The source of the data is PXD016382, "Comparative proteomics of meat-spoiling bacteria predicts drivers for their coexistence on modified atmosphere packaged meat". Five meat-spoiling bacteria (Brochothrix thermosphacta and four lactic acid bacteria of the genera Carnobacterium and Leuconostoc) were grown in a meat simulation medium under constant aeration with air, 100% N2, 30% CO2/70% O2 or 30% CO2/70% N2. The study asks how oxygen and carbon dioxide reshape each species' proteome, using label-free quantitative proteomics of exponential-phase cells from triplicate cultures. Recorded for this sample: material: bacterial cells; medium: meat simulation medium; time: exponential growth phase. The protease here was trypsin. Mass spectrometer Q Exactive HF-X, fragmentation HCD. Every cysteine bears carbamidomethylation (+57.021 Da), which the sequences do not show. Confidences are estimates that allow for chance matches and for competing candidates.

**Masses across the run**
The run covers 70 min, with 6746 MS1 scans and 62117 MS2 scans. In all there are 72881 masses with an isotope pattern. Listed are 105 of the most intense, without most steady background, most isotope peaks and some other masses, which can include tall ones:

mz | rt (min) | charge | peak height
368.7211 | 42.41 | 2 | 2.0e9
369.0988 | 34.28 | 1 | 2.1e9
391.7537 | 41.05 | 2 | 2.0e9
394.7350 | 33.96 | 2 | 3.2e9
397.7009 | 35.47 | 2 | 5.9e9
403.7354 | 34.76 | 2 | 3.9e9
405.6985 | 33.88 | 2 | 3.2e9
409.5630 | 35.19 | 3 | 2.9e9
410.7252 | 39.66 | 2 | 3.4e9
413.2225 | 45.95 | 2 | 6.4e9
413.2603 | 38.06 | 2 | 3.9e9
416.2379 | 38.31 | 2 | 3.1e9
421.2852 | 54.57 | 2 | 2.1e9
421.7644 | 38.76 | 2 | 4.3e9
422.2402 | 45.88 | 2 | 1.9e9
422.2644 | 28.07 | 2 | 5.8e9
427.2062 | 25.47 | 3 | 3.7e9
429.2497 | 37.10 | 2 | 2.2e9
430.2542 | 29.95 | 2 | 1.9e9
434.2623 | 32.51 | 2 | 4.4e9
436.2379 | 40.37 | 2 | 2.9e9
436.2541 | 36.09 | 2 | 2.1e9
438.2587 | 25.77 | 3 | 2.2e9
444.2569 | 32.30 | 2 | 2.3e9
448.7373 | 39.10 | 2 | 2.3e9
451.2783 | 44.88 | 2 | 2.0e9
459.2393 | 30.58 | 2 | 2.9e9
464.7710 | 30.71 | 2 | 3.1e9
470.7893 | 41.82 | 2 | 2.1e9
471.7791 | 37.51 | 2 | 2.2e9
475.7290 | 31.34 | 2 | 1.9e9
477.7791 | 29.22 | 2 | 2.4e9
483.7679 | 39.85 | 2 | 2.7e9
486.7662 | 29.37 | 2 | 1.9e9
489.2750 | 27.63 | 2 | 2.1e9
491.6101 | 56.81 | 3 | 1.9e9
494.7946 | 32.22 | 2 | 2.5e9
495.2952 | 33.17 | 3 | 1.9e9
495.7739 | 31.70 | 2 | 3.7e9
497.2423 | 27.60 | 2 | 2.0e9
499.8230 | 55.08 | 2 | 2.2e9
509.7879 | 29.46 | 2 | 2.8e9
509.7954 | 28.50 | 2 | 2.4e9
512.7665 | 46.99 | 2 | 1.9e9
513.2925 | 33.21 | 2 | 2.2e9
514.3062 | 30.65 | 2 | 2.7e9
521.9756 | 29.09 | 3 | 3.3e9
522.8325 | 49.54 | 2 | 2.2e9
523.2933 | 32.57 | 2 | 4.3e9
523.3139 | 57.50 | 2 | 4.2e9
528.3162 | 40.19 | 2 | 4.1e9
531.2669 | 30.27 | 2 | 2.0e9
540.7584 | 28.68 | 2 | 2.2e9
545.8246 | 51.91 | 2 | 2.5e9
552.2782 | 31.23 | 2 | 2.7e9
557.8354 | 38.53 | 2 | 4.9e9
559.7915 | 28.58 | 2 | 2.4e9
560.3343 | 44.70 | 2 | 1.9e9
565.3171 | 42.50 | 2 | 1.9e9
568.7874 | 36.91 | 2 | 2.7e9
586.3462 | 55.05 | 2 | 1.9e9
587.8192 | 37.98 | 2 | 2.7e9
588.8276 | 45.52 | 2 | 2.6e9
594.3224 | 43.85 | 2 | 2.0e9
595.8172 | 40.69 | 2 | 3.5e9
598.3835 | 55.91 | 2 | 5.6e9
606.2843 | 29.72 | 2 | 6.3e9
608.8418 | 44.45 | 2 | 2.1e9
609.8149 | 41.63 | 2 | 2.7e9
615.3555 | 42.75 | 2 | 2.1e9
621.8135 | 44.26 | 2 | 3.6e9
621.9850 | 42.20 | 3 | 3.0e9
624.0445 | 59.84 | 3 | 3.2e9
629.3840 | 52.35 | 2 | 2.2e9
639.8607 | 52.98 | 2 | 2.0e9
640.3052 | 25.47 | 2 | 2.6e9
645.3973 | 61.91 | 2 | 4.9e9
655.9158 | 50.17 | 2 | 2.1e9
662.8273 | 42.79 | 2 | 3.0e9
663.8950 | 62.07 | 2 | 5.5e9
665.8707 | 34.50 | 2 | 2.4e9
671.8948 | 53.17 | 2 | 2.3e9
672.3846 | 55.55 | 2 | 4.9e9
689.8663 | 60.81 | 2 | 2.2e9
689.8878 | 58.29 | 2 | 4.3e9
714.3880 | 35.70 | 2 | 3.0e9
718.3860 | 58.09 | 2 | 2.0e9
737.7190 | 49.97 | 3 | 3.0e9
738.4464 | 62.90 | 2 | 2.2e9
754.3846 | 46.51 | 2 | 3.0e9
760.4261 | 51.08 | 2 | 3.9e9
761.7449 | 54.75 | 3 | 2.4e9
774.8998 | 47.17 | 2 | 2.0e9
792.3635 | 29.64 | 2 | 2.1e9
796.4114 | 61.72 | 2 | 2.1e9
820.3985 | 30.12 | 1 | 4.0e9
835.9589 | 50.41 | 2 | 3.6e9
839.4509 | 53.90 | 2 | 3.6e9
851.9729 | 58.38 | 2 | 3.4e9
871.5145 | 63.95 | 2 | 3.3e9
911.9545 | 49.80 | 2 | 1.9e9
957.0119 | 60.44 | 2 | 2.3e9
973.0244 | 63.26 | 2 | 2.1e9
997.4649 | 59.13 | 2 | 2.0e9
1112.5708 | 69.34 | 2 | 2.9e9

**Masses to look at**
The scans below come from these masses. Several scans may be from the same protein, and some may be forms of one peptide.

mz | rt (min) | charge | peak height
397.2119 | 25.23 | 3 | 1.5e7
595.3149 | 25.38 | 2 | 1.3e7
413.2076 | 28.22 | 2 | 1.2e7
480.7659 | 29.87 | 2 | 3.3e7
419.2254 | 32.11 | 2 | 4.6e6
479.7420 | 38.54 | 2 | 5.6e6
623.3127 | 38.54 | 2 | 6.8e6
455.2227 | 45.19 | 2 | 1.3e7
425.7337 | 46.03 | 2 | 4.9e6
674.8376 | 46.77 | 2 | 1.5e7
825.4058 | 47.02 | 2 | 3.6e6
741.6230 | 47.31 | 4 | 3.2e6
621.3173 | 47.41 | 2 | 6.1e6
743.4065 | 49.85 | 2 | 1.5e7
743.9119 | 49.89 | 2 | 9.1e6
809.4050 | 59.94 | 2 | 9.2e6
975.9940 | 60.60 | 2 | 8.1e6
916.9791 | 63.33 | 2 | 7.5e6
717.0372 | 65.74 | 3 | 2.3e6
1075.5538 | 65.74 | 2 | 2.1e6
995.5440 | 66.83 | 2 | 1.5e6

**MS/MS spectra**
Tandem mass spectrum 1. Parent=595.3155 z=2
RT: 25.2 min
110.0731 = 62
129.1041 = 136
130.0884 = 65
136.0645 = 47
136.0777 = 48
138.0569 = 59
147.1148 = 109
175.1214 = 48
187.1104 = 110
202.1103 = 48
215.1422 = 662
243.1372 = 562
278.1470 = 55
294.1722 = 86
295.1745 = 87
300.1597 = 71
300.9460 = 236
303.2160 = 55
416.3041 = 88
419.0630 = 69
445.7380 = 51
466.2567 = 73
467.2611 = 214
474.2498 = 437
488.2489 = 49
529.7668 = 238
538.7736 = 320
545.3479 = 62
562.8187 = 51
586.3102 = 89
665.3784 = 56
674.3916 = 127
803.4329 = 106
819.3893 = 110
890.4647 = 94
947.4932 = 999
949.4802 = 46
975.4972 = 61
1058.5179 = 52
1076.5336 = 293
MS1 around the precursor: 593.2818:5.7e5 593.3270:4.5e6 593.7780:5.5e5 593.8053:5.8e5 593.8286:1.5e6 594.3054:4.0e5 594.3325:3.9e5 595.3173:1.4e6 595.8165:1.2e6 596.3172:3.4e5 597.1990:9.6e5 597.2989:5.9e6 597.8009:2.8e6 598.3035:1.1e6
Matched peaks: 147.1148: y1 +K, 303.2160: y2 +R, 416.3041: y3 +I, 545.3479: y4 +E, 674.3916: y5 +E, 803.4329: y6 +E, 890.4647: y7 +S, 445.7380: y7^2, 947.4932: y8 +G, 474.2498: y8^2, 1076.5336: y9 +E, 538.7736: y9^2, 243.1372: b2 +IE, 300.1597: b3 +G, 129.1041: y1-18, 130.0884: y1-17, 1058.5179: y9-18, 529.7668: y9-18^2, 215.1422: a2, 586.3102: prec-18^2
Ranking: {"IEGSEEEIRK": "near certain"}

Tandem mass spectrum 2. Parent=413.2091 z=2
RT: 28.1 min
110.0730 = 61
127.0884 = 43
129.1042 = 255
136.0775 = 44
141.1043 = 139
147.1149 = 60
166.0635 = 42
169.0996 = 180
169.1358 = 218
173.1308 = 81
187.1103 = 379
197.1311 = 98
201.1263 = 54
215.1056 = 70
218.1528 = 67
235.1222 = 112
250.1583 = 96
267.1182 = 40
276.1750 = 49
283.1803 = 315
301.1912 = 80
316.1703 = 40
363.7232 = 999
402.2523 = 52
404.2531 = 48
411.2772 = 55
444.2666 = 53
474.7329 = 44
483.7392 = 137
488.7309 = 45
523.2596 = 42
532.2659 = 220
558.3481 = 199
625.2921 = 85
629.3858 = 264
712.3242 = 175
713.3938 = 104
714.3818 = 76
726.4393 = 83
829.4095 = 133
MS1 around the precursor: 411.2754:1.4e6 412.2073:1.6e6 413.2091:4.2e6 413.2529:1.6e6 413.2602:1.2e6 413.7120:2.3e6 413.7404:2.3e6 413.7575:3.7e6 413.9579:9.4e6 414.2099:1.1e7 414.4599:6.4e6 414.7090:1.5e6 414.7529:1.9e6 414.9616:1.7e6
Matched peaks: 147.1149: y1 +K, 218.1528: y2 +A, 625.2921: y5 +YDE, 712.3242: y6 +S, 201.1263: b2 +LS, 129.1042: y1-18, 173.1308: a2, 136.0775: Y immonium
Ranking: {"LSYDEAK": "toss-up"}

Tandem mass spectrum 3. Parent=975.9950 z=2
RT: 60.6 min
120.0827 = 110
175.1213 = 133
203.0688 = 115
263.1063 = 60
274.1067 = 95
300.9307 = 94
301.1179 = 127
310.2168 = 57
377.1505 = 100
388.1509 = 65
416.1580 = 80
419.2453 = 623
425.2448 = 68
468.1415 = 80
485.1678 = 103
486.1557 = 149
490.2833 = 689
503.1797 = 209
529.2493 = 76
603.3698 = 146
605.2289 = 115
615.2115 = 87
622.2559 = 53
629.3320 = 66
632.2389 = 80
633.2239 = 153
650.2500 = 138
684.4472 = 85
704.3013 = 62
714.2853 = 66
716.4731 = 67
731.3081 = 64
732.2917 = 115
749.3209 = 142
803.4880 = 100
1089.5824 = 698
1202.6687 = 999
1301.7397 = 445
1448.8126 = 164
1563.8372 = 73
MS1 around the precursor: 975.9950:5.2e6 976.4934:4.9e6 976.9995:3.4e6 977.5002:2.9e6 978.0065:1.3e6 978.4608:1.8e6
Matched peaks: 175.1213: y1 +R, 419.2453: y3 +PF, 490.2833: y4 +A, 603.3698: y5 +I, 803.4880: y7 +SL, 1089.5824: y10 +DGN, 1202.6687: y11 +I, 1301.7397: y12 +V, 1448.8126: y13 +F, 1563.8372: y14 +D, 203.0688: b2 +SD, 274.1067: b3 +A, 388.1509: b4 +N, 503.1797: b5 +D, 650.2500: b6 +F, 749.3209: b7 +V, 485.1678: b5-18, 486.1557: b5-17, 632.2389: b6-18, 633.2239: b6-17, 731.3081: b7-18, 732.2917: b7-17, 622.2559: a6, 263.1063: int. DF, 301.1179: int. DAN, 377.1505: int. NDF, 120.0827: F immonium
Ranking: {"SDANDFVIDGNSLIAPFR": "near certain"}

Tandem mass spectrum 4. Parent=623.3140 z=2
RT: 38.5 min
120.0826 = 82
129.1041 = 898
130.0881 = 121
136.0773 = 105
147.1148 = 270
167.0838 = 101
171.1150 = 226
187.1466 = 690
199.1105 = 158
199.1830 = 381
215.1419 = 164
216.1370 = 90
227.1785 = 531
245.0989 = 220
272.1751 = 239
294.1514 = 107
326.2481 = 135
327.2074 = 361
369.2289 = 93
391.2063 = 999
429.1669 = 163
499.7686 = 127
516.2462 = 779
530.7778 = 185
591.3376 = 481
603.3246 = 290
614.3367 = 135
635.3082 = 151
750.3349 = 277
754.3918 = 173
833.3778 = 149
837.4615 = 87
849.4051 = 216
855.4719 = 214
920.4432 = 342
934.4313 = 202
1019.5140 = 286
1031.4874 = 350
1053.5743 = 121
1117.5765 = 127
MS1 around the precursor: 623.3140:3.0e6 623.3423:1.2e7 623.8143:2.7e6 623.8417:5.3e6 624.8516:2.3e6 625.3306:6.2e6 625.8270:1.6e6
Matched peaks: 147.1148: y1 +K, 603.3246: y5, 833.3778: y7 +DD, 934.4313: y8 +T, 1031.4874: y9 +P, 516.2462: y9^2, 215.1419: b2 +TI, 129.1041: y1-18, 130.0881: y1-17, 187.1466: a2, 429.1669: int. PTDD
Ranking: {"TIPTDDPEVMK": "near certain"}

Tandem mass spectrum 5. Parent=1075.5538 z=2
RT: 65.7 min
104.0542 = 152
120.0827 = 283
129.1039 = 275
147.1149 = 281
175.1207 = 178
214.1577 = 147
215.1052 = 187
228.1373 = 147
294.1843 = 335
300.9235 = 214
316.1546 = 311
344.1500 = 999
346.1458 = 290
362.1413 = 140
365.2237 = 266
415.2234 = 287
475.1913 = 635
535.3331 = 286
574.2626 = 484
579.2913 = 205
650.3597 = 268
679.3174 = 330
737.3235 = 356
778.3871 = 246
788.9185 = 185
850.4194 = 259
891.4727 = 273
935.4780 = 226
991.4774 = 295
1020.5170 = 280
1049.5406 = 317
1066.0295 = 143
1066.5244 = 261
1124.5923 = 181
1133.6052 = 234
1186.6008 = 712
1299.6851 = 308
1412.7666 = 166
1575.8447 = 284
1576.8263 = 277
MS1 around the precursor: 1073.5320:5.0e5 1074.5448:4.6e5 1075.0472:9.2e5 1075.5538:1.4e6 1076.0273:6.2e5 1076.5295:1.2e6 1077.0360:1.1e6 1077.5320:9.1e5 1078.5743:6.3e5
Matched peaks: 147.1149: y1 +K, 294.1843: y2 +F, 365.2237: y3 +A, 535.3331: y5 +GL, 650.3597: y6 +D, 1049.5406: y10, 1186.6008: y11 +H, 1299.6851: y12 +I, 1412.7666: y13 +L, 1575.8447: y14 +Y, 344.1500: b3 +DDI, 475.1913: b4 +M, 574.2626: b5 +V, 737.3235: b6 +Y, 850.4194: b7 +L, 129.1039: y1-18, 316.1546: a3, 104.0542: M immonium, 120.0827: F immonium
Ranking: {"DDIMVYLIHNGLDDGLAFK at M+1": "near certain"}

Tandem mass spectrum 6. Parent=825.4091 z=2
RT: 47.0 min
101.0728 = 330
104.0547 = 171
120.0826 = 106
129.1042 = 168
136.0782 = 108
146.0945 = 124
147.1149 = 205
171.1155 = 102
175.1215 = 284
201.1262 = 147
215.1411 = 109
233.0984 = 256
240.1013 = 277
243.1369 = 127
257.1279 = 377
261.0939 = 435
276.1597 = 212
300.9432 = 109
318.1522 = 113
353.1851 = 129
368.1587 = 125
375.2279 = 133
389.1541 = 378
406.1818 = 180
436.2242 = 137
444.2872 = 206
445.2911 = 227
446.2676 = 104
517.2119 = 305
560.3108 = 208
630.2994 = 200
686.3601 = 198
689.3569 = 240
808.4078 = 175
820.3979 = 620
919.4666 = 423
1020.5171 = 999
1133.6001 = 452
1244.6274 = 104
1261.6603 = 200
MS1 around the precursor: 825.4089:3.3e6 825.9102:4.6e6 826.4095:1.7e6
Matched peaks: 147.1149: y1 +K, 276.1597: y2 +E, 375.2279: y3 +V, 446.2676: y4 +A, 560.3108: y5 +N, 689.3569: y6 +E, 820.3979: y7 +M, 919.4666: y8 +V, 1020.5171: y9 +T, 1133.6001: y10 +L, 1261.6603: y11 +Q, 261.0939: b2 +ME, 389.1541: b3 +Q, 517.2119: b4 +Q, 630.2994: b5 +L, 129.1042: y1-18, 1244.6274: y11-17, 686.3601: y12-18^2, 233.0984: a2, 171.1155: int. AV, 201.1262: int. TV, 215.1411: int. LT, 257.1279: int. QQ, 101.0728: Q immonium, 104.0547: M immonium
Ranking: {"MEQQLTVMENAVEK": "near certain"}

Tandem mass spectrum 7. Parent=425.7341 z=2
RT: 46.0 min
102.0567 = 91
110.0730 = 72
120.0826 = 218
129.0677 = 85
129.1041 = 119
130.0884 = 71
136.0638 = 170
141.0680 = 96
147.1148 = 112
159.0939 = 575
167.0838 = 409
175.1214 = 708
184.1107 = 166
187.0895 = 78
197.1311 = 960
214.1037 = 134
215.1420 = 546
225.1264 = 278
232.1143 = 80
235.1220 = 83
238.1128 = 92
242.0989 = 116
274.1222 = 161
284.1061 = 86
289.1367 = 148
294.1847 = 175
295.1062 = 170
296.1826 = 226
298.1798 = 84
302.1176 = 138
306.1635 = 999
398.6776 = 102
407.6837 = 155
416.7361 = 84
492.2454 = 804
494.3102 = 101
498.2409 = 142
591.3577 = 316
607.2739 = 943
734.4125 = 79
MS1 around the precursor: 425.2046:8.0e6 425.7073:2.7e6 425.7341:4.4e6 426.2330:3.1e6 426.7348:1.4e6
Matched peaks: 147.1148: y1 +K, 294.1847: y2 +F, 591.3577: y5 +PSI, 296.1826: y5^2, 130.0884: y1-17, 242.0989: b2-18, 232.1143: a2, 120.0826: F immonium
Ranking: {"QMPSIFK": "very likely"}

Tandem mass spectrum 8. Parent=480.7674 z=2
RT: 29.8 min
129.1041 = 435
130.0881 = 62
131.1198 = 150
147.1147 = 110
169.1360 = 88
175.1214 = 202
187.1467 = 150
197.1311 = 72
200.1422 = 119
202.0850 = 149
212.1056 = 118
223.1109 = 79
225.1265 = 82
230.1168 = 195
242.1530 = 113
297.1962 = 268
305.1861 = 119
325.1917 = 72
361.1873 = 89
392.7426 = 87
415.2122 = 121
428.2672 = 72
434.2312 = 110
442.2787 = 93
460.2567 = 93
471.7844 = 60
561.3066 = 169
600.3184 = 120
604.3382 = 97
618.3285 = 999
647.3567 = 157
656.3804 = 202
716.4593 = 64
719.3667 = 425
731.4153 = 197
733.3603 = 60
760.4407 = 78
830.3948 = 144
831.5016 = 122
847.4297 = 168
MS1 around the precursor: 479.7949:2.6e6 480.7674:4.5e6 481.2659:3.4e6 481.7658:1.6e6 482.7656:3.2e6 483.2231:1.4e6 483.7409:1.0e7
Matched peaks: 175.1214: y1 +R, 361.1873: y3 +AD, 460.2567: y4 +V, 561.3066: y5 +T, 618.3285: y6 +G, 731.4153: y7 +I, 230.1168: b3 +AGT, 600.3184: y6-18, 212.1056: b3-18, 325.1917: b4-18
Ranking: {"AGTIGTVADR": "near certain"}

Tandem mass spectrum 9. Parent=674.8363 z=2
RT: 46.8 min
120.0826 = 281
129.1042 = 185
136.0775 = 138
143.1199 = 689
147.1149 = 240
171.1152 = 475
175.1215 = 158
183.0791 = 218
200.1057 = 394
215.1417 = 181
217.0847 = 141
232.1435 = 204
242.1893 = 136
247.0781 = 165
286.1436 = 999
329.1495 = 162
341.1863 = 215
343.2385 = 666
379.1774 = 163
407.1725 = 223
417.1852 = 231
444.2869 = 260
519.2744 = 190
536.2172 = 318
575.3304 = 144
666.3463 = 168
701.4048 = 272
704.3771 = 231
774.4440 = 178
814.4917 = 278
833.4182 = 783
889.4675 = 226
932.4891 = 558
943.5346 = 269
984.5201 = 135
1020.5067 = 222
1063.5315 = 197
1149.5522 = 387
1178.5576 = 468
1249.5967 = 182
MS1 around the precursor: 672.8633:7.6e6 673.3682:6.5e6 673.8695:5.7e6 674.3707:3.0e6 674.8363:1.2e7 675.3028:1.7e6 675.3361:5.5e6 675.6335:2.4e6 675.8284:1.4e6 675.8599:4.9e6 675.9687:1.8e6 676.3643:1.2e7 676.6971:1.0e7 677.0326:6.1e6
Matched peaks: 147.1149: y1 +K, 343.2385: y3 +PV, 444.2869: y4 +T, 575.3304: y5 +M, 704.3771: y6 +E, 833.4182: y7 +E, 932.4891: y8 +V, 1063.5315: y9 +M, 1178.5576: y10 +D, 1249.5967: y11 +A, 171.1152: b2 +VA, 286.1436: b3 +D, 417.1852: b4 +M, 129.1042: y1-18, 143.1199: a2, 247.0781: int. DM
Ranking: {"VADMVEEMTPVK": "near certain"}
Probable co-eluting peptide: AQEMDAAIWGTR (2+), giving 175.1215: y1, 200.1057: b2, 329.1495: b3, 519.2744: y4, 889.4675: y8, 1020.5067: y9, 1149.5522: y10

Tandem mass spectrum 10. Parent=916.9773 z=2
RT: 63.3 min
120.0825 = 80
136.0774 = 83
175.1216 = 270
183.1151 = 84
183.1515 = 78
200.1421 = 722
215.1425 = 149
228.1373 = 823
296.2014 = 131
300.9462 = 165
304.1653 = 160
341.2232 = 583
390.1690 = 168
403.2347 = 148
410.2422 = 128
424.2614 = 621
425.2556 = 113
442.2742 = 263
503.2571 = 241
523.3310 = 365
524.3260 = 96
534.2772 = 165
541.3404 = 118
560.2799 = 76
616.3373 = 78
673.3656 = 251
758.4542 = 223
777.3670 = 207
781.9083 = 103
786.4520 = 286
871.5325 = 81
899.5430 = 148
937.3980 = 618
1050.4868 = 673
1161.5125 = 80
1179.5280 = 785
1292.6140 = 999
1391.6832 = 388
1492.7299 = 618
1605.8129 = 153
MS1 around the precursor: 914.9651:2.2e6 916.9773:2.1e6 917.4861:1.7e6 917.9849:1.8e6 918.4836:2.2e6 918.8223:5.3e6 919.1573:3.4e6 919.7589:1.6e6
Matched peaks: 175.1216: y1 +R, 304.1653: y2 +E, 403.2347: y3 +V, 534.2772: y4 +M, 777.3670: y6 +NE, 937.3980: y7 +C, 1050.4868: y8 +L, 1179.5280: y9 +E, 1292.6140: y10 +L, 1391.6832: y11 +V, 1492.7299: y12 +T, 1605.8129: y13 +L, 228.1373: b2 +NL, 341.2232: b3 +L, 442.2742: b4 +T, 541.3404: b5 +V, 1161.5125: y9-18, 424.2614: b4-18, 523.3310: b5-18, 200.1421: a2, 215.1425: int. LT
Ranking: {"NLLTVLELCNEMVER": "near certain"}

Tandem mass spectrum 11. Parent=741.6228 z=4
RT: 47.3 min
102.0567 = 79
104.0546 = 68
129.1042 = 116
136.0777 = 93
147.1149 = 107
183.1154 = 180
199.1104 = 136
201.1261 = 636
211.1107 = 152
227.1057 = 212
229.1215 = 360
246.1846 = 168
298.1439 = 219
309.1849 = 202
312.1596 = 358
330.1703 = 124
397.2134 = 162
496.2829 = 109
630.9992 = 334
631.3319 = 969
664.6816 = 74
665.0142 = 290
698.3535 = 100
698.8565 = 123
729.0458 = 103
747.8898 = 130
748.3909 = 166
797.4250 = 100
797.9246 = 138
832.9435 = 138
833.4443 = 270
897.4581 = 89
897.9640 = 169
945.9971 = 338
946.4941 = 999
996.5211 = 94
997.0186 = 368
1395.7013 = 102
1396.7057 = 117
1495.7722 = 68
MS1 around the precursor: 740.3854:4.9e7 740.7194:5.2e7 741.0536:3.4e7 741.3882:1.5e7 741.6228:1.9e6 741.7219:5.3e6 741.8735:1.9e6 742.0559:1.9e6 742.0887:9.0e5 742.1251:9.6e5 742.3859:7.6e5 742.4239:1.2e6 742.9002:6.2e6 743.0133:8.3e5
Matched peaks: no assignments
Ranking: unassigned

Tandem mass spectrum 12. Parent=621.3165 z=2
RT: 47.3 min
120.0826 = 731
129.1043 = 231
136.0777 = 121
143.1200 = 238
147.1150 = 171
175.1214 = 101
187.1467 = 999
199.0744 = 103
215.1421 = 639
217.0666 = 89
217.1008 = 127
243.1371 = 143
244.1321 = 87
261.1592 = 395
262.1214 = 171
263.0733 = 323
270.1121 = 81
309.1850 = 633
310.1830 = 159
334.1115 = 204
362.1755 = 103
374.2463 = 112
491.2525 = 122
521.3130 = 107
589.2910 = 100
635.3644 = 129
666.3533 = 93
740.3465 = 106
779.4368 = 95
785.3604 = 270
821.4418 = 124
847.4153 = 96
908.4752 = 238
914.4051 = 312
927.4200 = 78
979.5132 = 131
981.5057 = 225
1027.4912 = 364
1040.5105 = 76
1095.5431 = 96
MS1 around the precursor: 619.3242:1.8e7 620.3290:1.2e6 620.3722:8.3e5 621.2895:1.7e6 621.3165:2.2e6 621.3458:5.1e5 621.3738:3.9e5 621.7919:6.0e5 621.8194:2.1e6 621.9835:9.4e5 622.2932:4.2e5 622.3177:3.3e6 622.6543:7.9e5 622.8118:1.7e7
Matched peaks: 147.1150: y1 +K, 261.1592: y2 +N, 491.2525: y4 +TE, 785.3604: y6 +YM, 914.4051: y7 +E, 1027.4912: y8 +I, 215.1421: b2 +TL, 129.1043: y1-18, 244.1321: y2-17, 187.1467: a2, 136.0777: Y immonium
Ranking: {"TLIEYMTENK": "near certain"}
Probable co-eluting peptide: M(ox)DASWNFINK (2+), giving 263.0733: b2, 334.1115: b3, 374.2463: y3, 521.3130: y4, 635.3644: y5, 821.4418: y6, 908.4752: y7, 979.5132: y8

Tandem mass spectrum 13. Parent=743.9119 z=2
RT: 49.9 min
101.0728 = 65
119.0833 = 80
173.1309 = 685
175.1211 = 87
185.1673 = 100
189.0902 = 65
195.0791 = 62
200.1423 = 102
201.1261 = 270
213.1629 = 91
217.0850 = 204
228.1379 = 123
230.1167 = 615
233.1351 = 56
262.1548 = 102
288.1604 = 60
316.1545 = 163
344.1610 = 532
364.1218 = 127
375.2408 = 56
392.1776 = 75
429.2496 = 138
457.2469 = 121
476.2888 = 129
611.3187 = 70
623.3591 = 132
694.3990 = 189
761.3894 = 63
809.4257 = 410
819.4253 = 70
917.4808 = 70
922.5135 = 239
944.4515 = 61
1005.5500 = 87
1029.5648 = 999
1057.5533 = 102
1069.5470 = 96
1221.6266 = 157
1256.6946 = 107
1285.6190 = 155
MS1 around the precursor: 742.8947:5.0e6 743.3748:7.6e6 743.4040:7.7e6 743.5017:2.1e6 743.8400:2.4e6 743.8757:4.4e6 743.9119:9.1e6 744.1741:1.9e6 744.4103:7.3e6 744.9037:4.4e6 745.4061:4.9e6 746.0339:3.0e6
Matched peaks: 175.1211: y1 +R, 392.1776: y3 +GC, 819.4253: y7, 1029.5648: y9 +PL, 1256.6946: y11 +NI, 230.1167: b2 +TQ, 344.1610: b3 +N, 457.2469: b4 +I, 429.2496: a4, 101.0728: Q immonium
Ranking: {"TQNIPLSQVIGCR at M+1": "near certain"}

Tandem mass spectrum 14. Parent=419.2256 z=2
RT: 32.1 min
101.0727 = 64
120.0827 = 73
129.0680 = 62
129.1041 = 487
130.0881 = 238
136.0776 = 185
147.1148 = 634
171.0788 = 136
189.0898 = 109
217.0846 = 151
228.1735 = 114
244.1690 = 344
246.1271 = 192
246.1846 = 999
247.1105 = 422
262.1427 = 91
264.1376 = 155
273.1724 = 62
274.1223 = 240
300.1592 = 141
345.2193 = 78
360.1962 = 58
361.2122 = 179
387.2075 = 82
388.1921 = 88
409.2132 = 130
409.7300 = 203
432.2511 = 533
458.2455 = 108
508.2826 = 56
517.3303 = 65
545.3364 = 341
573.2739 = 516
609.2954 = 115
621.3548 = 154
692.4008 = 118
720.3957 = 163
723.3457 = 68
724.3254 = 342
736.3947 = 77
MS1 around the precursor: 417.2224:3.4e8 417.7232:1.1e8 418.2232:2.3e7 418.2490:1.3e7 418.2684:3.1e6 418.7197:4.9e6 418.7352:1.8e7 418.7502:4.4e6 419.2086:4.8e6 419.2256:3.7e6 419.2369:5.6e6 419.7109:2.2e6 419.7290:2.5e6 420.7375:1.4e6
Matched peaks: 147.1148: y1 +K, 244.1690: y2 +P, 345.2193: y3 +T, 508.2826: y4 +Y, 736.3947: y6 +DL, 217.0846: b2 +TD, 129.1041: y1-18, 130.0881: y1-17, 189.0898: a2, 136.0776: Y immonium
Ranking: {"TDLYTPK": "near certain"}

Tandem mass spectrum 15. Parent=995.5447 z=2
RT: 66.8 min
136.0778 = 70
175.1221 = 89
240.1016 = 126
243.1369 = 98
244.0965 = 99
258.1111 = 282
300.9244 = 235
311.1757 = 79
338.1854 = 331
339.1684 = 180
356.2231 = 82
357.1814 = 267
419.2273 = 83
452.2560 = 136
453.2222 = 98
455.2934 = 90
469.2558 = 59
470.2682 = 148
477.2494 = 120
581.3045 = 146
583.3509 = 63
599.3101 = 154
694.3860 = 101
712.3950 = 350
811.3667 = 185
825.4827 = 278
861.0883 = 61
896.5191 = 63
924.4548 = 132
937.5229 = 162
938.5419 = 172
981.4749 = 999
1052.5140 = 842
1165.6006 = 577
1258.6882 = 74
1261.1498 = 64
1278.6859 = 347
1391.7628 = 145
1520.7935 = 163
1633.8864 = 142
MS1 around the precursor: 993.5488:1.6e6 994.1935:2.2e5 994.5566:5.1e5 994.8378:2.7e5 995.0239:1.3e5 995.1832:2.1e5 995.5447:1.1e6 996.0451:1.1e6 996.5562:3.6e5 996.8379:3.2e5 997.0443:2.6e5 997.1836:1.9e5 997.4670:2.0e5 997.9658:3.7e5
Matched peaks: 175.1221: y1 +R, 338.1854: y2 +Y, 811.3667: y6, 924.4548: y7 +I, 981.4749: y8 +G, 1052.5140: y9 +A, 1165.6006: y10 +I, 1278.6859: y11 +L, 1391.7628: y12 +L, 1520.7935: y13 +E, 1633.8864: y14 +I, 258.1111: b2 +EQ, 357.1814: b3 +V, 470.2682: b4 +I, 599.3101: b5 +E, 712.3950: b6 +L, 825.4827: b7 +L, 240.1016: b2-18, 339.1684: b3-18, 452.2560: b4-18, 581.3045: b5-18, 694.3860: b6-18, 243.1369: int. IE, 356.2231: int. IEL, 455.2934: int. VIEL, 136.0778: Y immonium
Ranking: {"EQVIELLIAGIQTEDYR": "near certain"}

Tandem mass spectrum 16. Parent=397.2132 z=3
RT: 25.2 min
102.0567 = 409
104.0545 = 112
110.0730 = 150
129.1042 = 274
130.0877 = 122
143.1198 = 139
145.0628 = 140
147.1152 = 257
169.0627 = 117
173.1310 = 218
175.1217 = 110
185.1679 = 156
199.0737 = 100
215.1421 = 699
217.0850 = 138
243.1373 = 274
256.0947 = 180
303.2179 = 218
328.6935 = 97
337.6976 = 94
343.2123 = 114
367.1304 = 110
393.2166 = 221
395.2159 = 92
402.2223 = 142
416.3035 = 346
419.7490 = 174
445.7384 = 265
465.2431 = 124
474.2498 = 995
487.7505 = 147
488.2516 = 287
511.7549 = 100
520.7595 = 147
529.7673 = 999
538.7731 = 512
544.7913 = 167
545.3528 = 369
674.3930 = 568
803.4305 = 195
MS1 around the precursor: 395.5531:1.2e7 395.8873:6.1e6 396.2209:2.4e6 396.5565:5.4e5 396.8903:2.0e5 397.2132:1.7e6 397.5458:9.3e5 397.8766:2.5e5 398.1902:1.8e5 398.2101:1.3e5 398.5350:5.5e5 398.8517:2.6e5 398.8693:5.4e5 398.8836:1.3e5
The same neutral mass as scan 1, at another charge and at about the same time. Shared peaks include that scan's y2, y3, y4, y5, y6, y7^2, y8^2 and y9^2.
Matched peaks: 147.1152: y1 +K, 303.2179: y2 +R, 416.3035: y3 +I, 545.3528: y4 +E, 674.3930: y5 +E, 337.6976: y5^2, 803.4305: y6 +E, 402.2223: y6^2, 445.7384: y7^2 +S, 474.2498: y8^2 +G, 538.7731: y9^2 +E, 243.1373: b2 +IE, 129.1042: y1-18, 130.0877: y1-17, 328.6935: y5-18^2, 393.2166: y6-18^2, 465.2431: y8-18^2, 529.7673: y9-18^2, 215.1421: a2, 145.0628: int. GS, 199.0737: int. SE-18, 217.0850: int. SE, 102.0567: E immonium
Ranking: {"IEGSEEEIRK": "near certain"}

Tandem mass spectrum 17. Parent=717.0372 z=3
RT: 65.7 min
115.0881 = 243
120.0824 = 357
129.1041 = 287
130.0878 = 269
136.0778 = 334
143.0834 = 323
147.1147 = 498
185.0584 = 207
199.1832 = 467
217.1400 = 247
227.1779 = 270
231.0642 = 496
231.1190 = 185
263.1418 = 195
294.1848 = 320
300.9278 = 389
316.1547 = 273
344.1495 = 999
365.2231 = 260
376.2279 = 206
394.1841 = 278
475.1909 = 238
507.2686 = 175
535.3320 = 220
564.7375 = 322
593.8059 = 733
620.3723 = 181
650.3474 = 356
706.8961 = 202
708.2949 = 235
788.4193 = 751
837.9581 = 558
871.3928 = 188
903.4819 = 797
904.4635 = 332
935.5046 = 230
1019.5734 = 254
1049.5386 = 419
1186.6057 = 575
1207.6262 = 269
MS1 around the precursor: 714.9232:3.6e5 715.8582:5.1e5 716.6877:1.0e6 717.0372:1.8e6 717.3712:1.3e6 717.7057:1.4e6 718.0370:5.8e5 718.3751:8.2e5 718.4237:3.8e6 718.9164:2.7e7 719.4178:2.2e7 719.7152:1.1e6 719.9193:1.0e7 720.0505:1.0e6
Matched peaks: 147.1147: y1 +K, 294.1848: y2 +F, 365.2231: y3 +A, 535.3320: y5 +GL, 935.5046: y9, 1049.5386: y10 +N, 1186.6057: y11 +H, 593.8059: y11^2, 706.8961: y13^2 +LI, 788.4193: y14^2 +Y, 837.9581: y15^2 +V, 903.4819: y16^2 +M, 231.0642: b2 +DD, 344.1495: b3 +I, 475.1909: b4 +M, 129.1041: y1-18, 130.0878: y1-17, 316.1547: a3, 199.1832: int. LI-28, 227.1779: int. LI, 231.1190: int. MV, 263.1418: int. VY, 376.2279: int. VYL, 394.1841: int. MVY, 507.2686: int. IMVY, 120.0824: F immonium, 136.0778: Y immonium
Ranking: {"DDIMVYLIHNGLDDGLAFK": "near certain"}

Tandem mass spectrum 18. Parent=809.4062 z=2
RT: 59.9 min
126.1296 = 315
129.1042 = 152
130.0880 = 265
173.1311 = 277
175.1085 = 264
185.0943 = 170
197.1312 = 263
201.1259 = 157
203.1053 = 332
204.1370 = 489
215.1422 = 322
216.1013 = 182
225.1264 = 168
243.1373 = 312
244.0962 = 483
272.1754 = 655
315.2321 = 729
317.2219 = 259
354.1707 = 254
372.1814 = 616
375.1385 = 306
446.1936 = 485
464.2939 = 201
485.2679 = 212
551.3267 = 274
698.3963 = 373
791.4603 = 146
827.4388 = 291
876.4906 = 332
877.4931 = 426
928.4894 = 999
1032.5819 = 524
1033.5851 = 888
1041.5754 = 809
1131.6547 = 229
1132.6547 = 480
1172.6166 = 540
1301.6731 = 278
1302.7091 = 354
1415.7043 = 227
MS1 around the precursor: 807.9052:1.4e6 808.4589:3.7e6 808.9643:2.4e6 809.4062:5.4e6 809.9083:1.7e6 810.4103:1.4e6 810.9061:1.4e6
Matched peaks: 204.1370: y2 +GK, 317.2219: y3 +L, 464.2939: y4 +F, 551.3267: y5 +S, 698.3963: y6 +F, 827.4388: y7 +E, 928.4894: y8 +T, 1041.5754: y9 +L, 1172.6166: y10 +M, 1301.6731: y11 +E, 1415.7043: y12 +N, 203.1053: b2 +TT, 446.1936: b4 +NE, 129.1042: y1-18, 130.0880: y1-17, 185.0943: b2-18, 175.1085: a2, 375.1385: int. NEM
Ranking: {"TTNEMLTEFSFLGK": "near certain"}
Probable co-eluting peptide: EIEIVGVSTIADTLR (2+), giving 243.1373: b2, 372.1814: b3, 485.2679: b4, 876.4906: y8, 1032.5819: y10, 1131.6547: y11

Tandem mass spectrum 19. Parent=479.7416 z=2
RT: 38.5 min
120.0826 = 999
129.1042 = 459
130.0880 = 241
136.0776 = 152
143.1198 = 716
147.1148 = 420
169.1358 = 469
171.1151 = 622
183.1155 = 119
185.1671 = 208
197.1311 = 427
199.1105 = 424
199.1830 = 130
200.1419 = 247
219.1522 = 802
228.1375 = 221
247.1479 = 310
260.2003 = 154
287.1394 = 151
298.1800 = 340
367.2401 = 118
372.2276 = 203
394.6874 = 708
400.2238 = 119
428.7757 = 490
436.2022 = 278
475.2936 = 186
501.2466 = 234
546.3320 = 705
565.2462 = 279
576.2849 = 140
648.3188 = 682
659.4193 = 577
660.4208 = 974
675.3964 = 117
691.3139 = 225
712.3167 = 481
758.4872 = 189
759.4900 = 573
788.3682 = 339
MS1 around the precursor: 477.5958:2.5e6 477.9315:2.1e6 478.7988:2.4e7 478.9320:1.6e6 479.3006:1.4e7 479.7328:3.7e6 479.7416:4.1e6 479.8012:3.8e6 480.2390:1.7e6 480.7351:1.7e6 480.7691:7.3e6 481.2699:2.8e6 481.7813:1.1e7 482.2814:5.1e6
Matched peaks: 147.1148: y1 +K, 576.2849: y4 +DWQ, 691.3139: y5 +D, 788.3682: y6 +P, 394.6874: y6^2, 171.1151: b2 +GI, 129.1042: y1-18, 130.0880: y1-17, 143.1198: a2
Ranking: {"GIPDDWQK": "near certain"}

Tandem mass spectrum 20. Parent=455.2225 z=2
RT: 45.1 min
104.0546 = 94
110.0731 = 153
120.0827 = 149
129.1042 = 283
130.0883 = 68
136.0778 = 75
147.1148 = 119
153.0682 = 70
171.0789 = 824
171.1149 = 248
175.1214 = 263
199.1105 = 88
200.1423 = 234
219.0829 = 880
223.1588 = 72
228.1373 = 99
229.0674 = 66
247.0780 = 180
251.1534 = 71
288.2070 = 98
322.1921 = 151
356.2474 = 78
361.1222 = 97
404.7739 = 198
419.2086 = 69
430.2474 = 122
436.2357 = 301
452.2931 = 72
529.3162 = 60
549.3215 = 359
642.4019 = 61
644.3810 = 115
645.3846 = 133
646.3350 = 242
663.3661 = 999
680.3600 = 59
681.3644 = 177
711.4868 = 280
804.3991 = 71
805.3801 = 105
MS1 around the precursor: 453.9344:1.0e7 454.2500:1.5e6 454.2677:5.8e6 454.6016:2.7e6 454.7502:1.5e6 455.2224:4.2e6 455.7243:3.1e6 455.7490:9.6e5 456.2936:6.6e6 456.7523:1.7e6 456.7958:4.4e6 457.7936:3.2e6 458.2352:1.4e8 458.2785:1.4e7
Matched peaks: 175.1214: y1 +R, 322.1921: y2 +F, 436.2357: y3 +N, 549.3215: y4 +L, 663.3661: y5 +N, 247.0780: b2 +DM, 361.1222: b3 +N, 419.2086: y3-17, 646.3350: y5-17, 229.0674: b2-18, 219.0829: a2, 200.1423: int. NL-28, 228.1373: int. NL, 104.0546: M immonium, 120.0827: F immonium
Ranking: {"DMNLNFR": "near certain"}

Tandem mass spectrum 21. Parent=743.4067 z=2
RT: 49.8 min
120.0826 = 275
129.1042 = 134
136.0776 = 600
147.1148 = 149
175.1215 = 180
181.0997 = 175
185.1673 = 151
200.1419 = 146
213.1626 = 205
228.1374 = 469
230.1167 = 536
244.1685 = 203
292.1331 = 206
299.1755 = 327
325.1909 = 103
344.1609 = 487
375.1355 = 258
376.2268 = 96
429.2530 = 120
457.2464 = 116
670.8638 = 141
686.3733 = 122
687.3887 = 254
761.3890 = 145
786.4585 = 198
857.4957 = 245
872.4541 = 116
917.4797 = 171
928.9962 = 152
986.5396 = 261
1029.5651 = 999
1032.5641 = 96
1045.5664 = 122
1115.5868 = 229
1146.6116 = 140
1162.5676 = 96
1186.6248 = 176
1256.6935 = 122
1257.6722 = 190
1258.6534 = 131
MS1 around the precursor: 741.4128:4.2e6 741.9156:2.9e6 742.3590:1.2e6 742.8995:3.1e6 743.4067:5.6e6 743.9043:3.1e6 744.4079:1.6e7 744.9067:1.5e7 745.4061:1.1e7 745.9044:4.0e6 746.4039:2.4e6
Matched peaks: 175.1215: y1 +R, 687.3887: y6, 786.4585: y7 +V, 857.4957: y8 +A, 429.2530: y8^2, 986.5396: y9 +E, 1115.5868: y10 +E, 1186.6248: y11 +A, 1257.6722: y12 +A, 228.1374: b2 +LN, 299.1755: b3 +A, 200.1419: a2
Ranking: {"LNAAEEAVQEAAIR at M+1": "very likely"}

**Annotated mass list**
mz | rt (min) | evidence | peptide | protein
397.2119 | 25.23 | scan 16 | IEGSEEEIRK | polC
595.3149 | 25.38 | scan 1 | IEGSEEEIRK | polC
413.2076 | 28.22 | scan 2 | LSYDEAK (uncertain) | polC, if the peptide is right
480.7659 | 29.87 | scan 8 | AGTIGTVADR | polC
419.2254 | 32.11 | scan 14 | TDLYTPK | polC
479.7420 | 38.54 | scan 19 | GIPDDWQK | polC
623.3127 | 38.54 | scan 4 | TIPTDDPEVMK | polC
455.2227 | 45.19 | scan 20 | DMNLNFR | polC
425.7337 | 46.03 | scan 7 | QMPSIFK | sdaAA
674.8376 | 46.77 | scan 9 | VADMVEEMTPVK | polC
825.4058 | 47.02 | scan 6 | MEQQLTVMENAVEK | sdaAA
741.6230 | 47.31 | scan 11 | unassigned | -
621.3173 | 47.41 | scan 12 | TLIEYMTENK | polC
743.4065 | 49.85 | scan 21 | LNAAEEAVQEAAIR at M+1 | tig
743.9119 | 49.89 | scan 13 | TQNIPLSQVIGCR at M+1 | polC
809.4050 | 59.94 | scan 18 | TTNEMLTEFSFLGK | polC
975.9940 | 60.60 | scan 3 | SDANDFVIDGNSLIAPFR | polC
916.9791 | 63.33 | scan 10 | NLLTVLELCNEMVER | polC
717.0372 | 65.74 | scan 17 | DDIMVYLIHNGLDDGLAFK | polC
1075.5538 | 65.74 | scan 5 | DDIMVYLIHNGLDDGLAFK at M+1 | polC
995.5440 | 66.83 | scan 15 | EQVIELLIAGIQTEDYR | N-acetyltransferase (A0A2R8A355)

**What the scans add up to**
- Scans 1, 3, 4, 5, 8, 9, 10, 12, 13, 14, 16, 17, 18, 19 and 20: 13 peptides of DNA polymerase III PolC-type (polC, A0A7Z8G3P4). These scans cover residues 780-793, 807-835, 1002-1011, 1023-1029, 1121-1131, 1201-1232, 1242-1249, 1341-1355, 1367-1384 and 1421-1430 of its 1447 residues. Scan 2 may belong here too.
- Scans 6 and 7: 2 peptides of L-serine dehydratase (sdaAA, A0A2R8A0M1). These scans cover residues 41-54 and 259-265 of its 290 residues.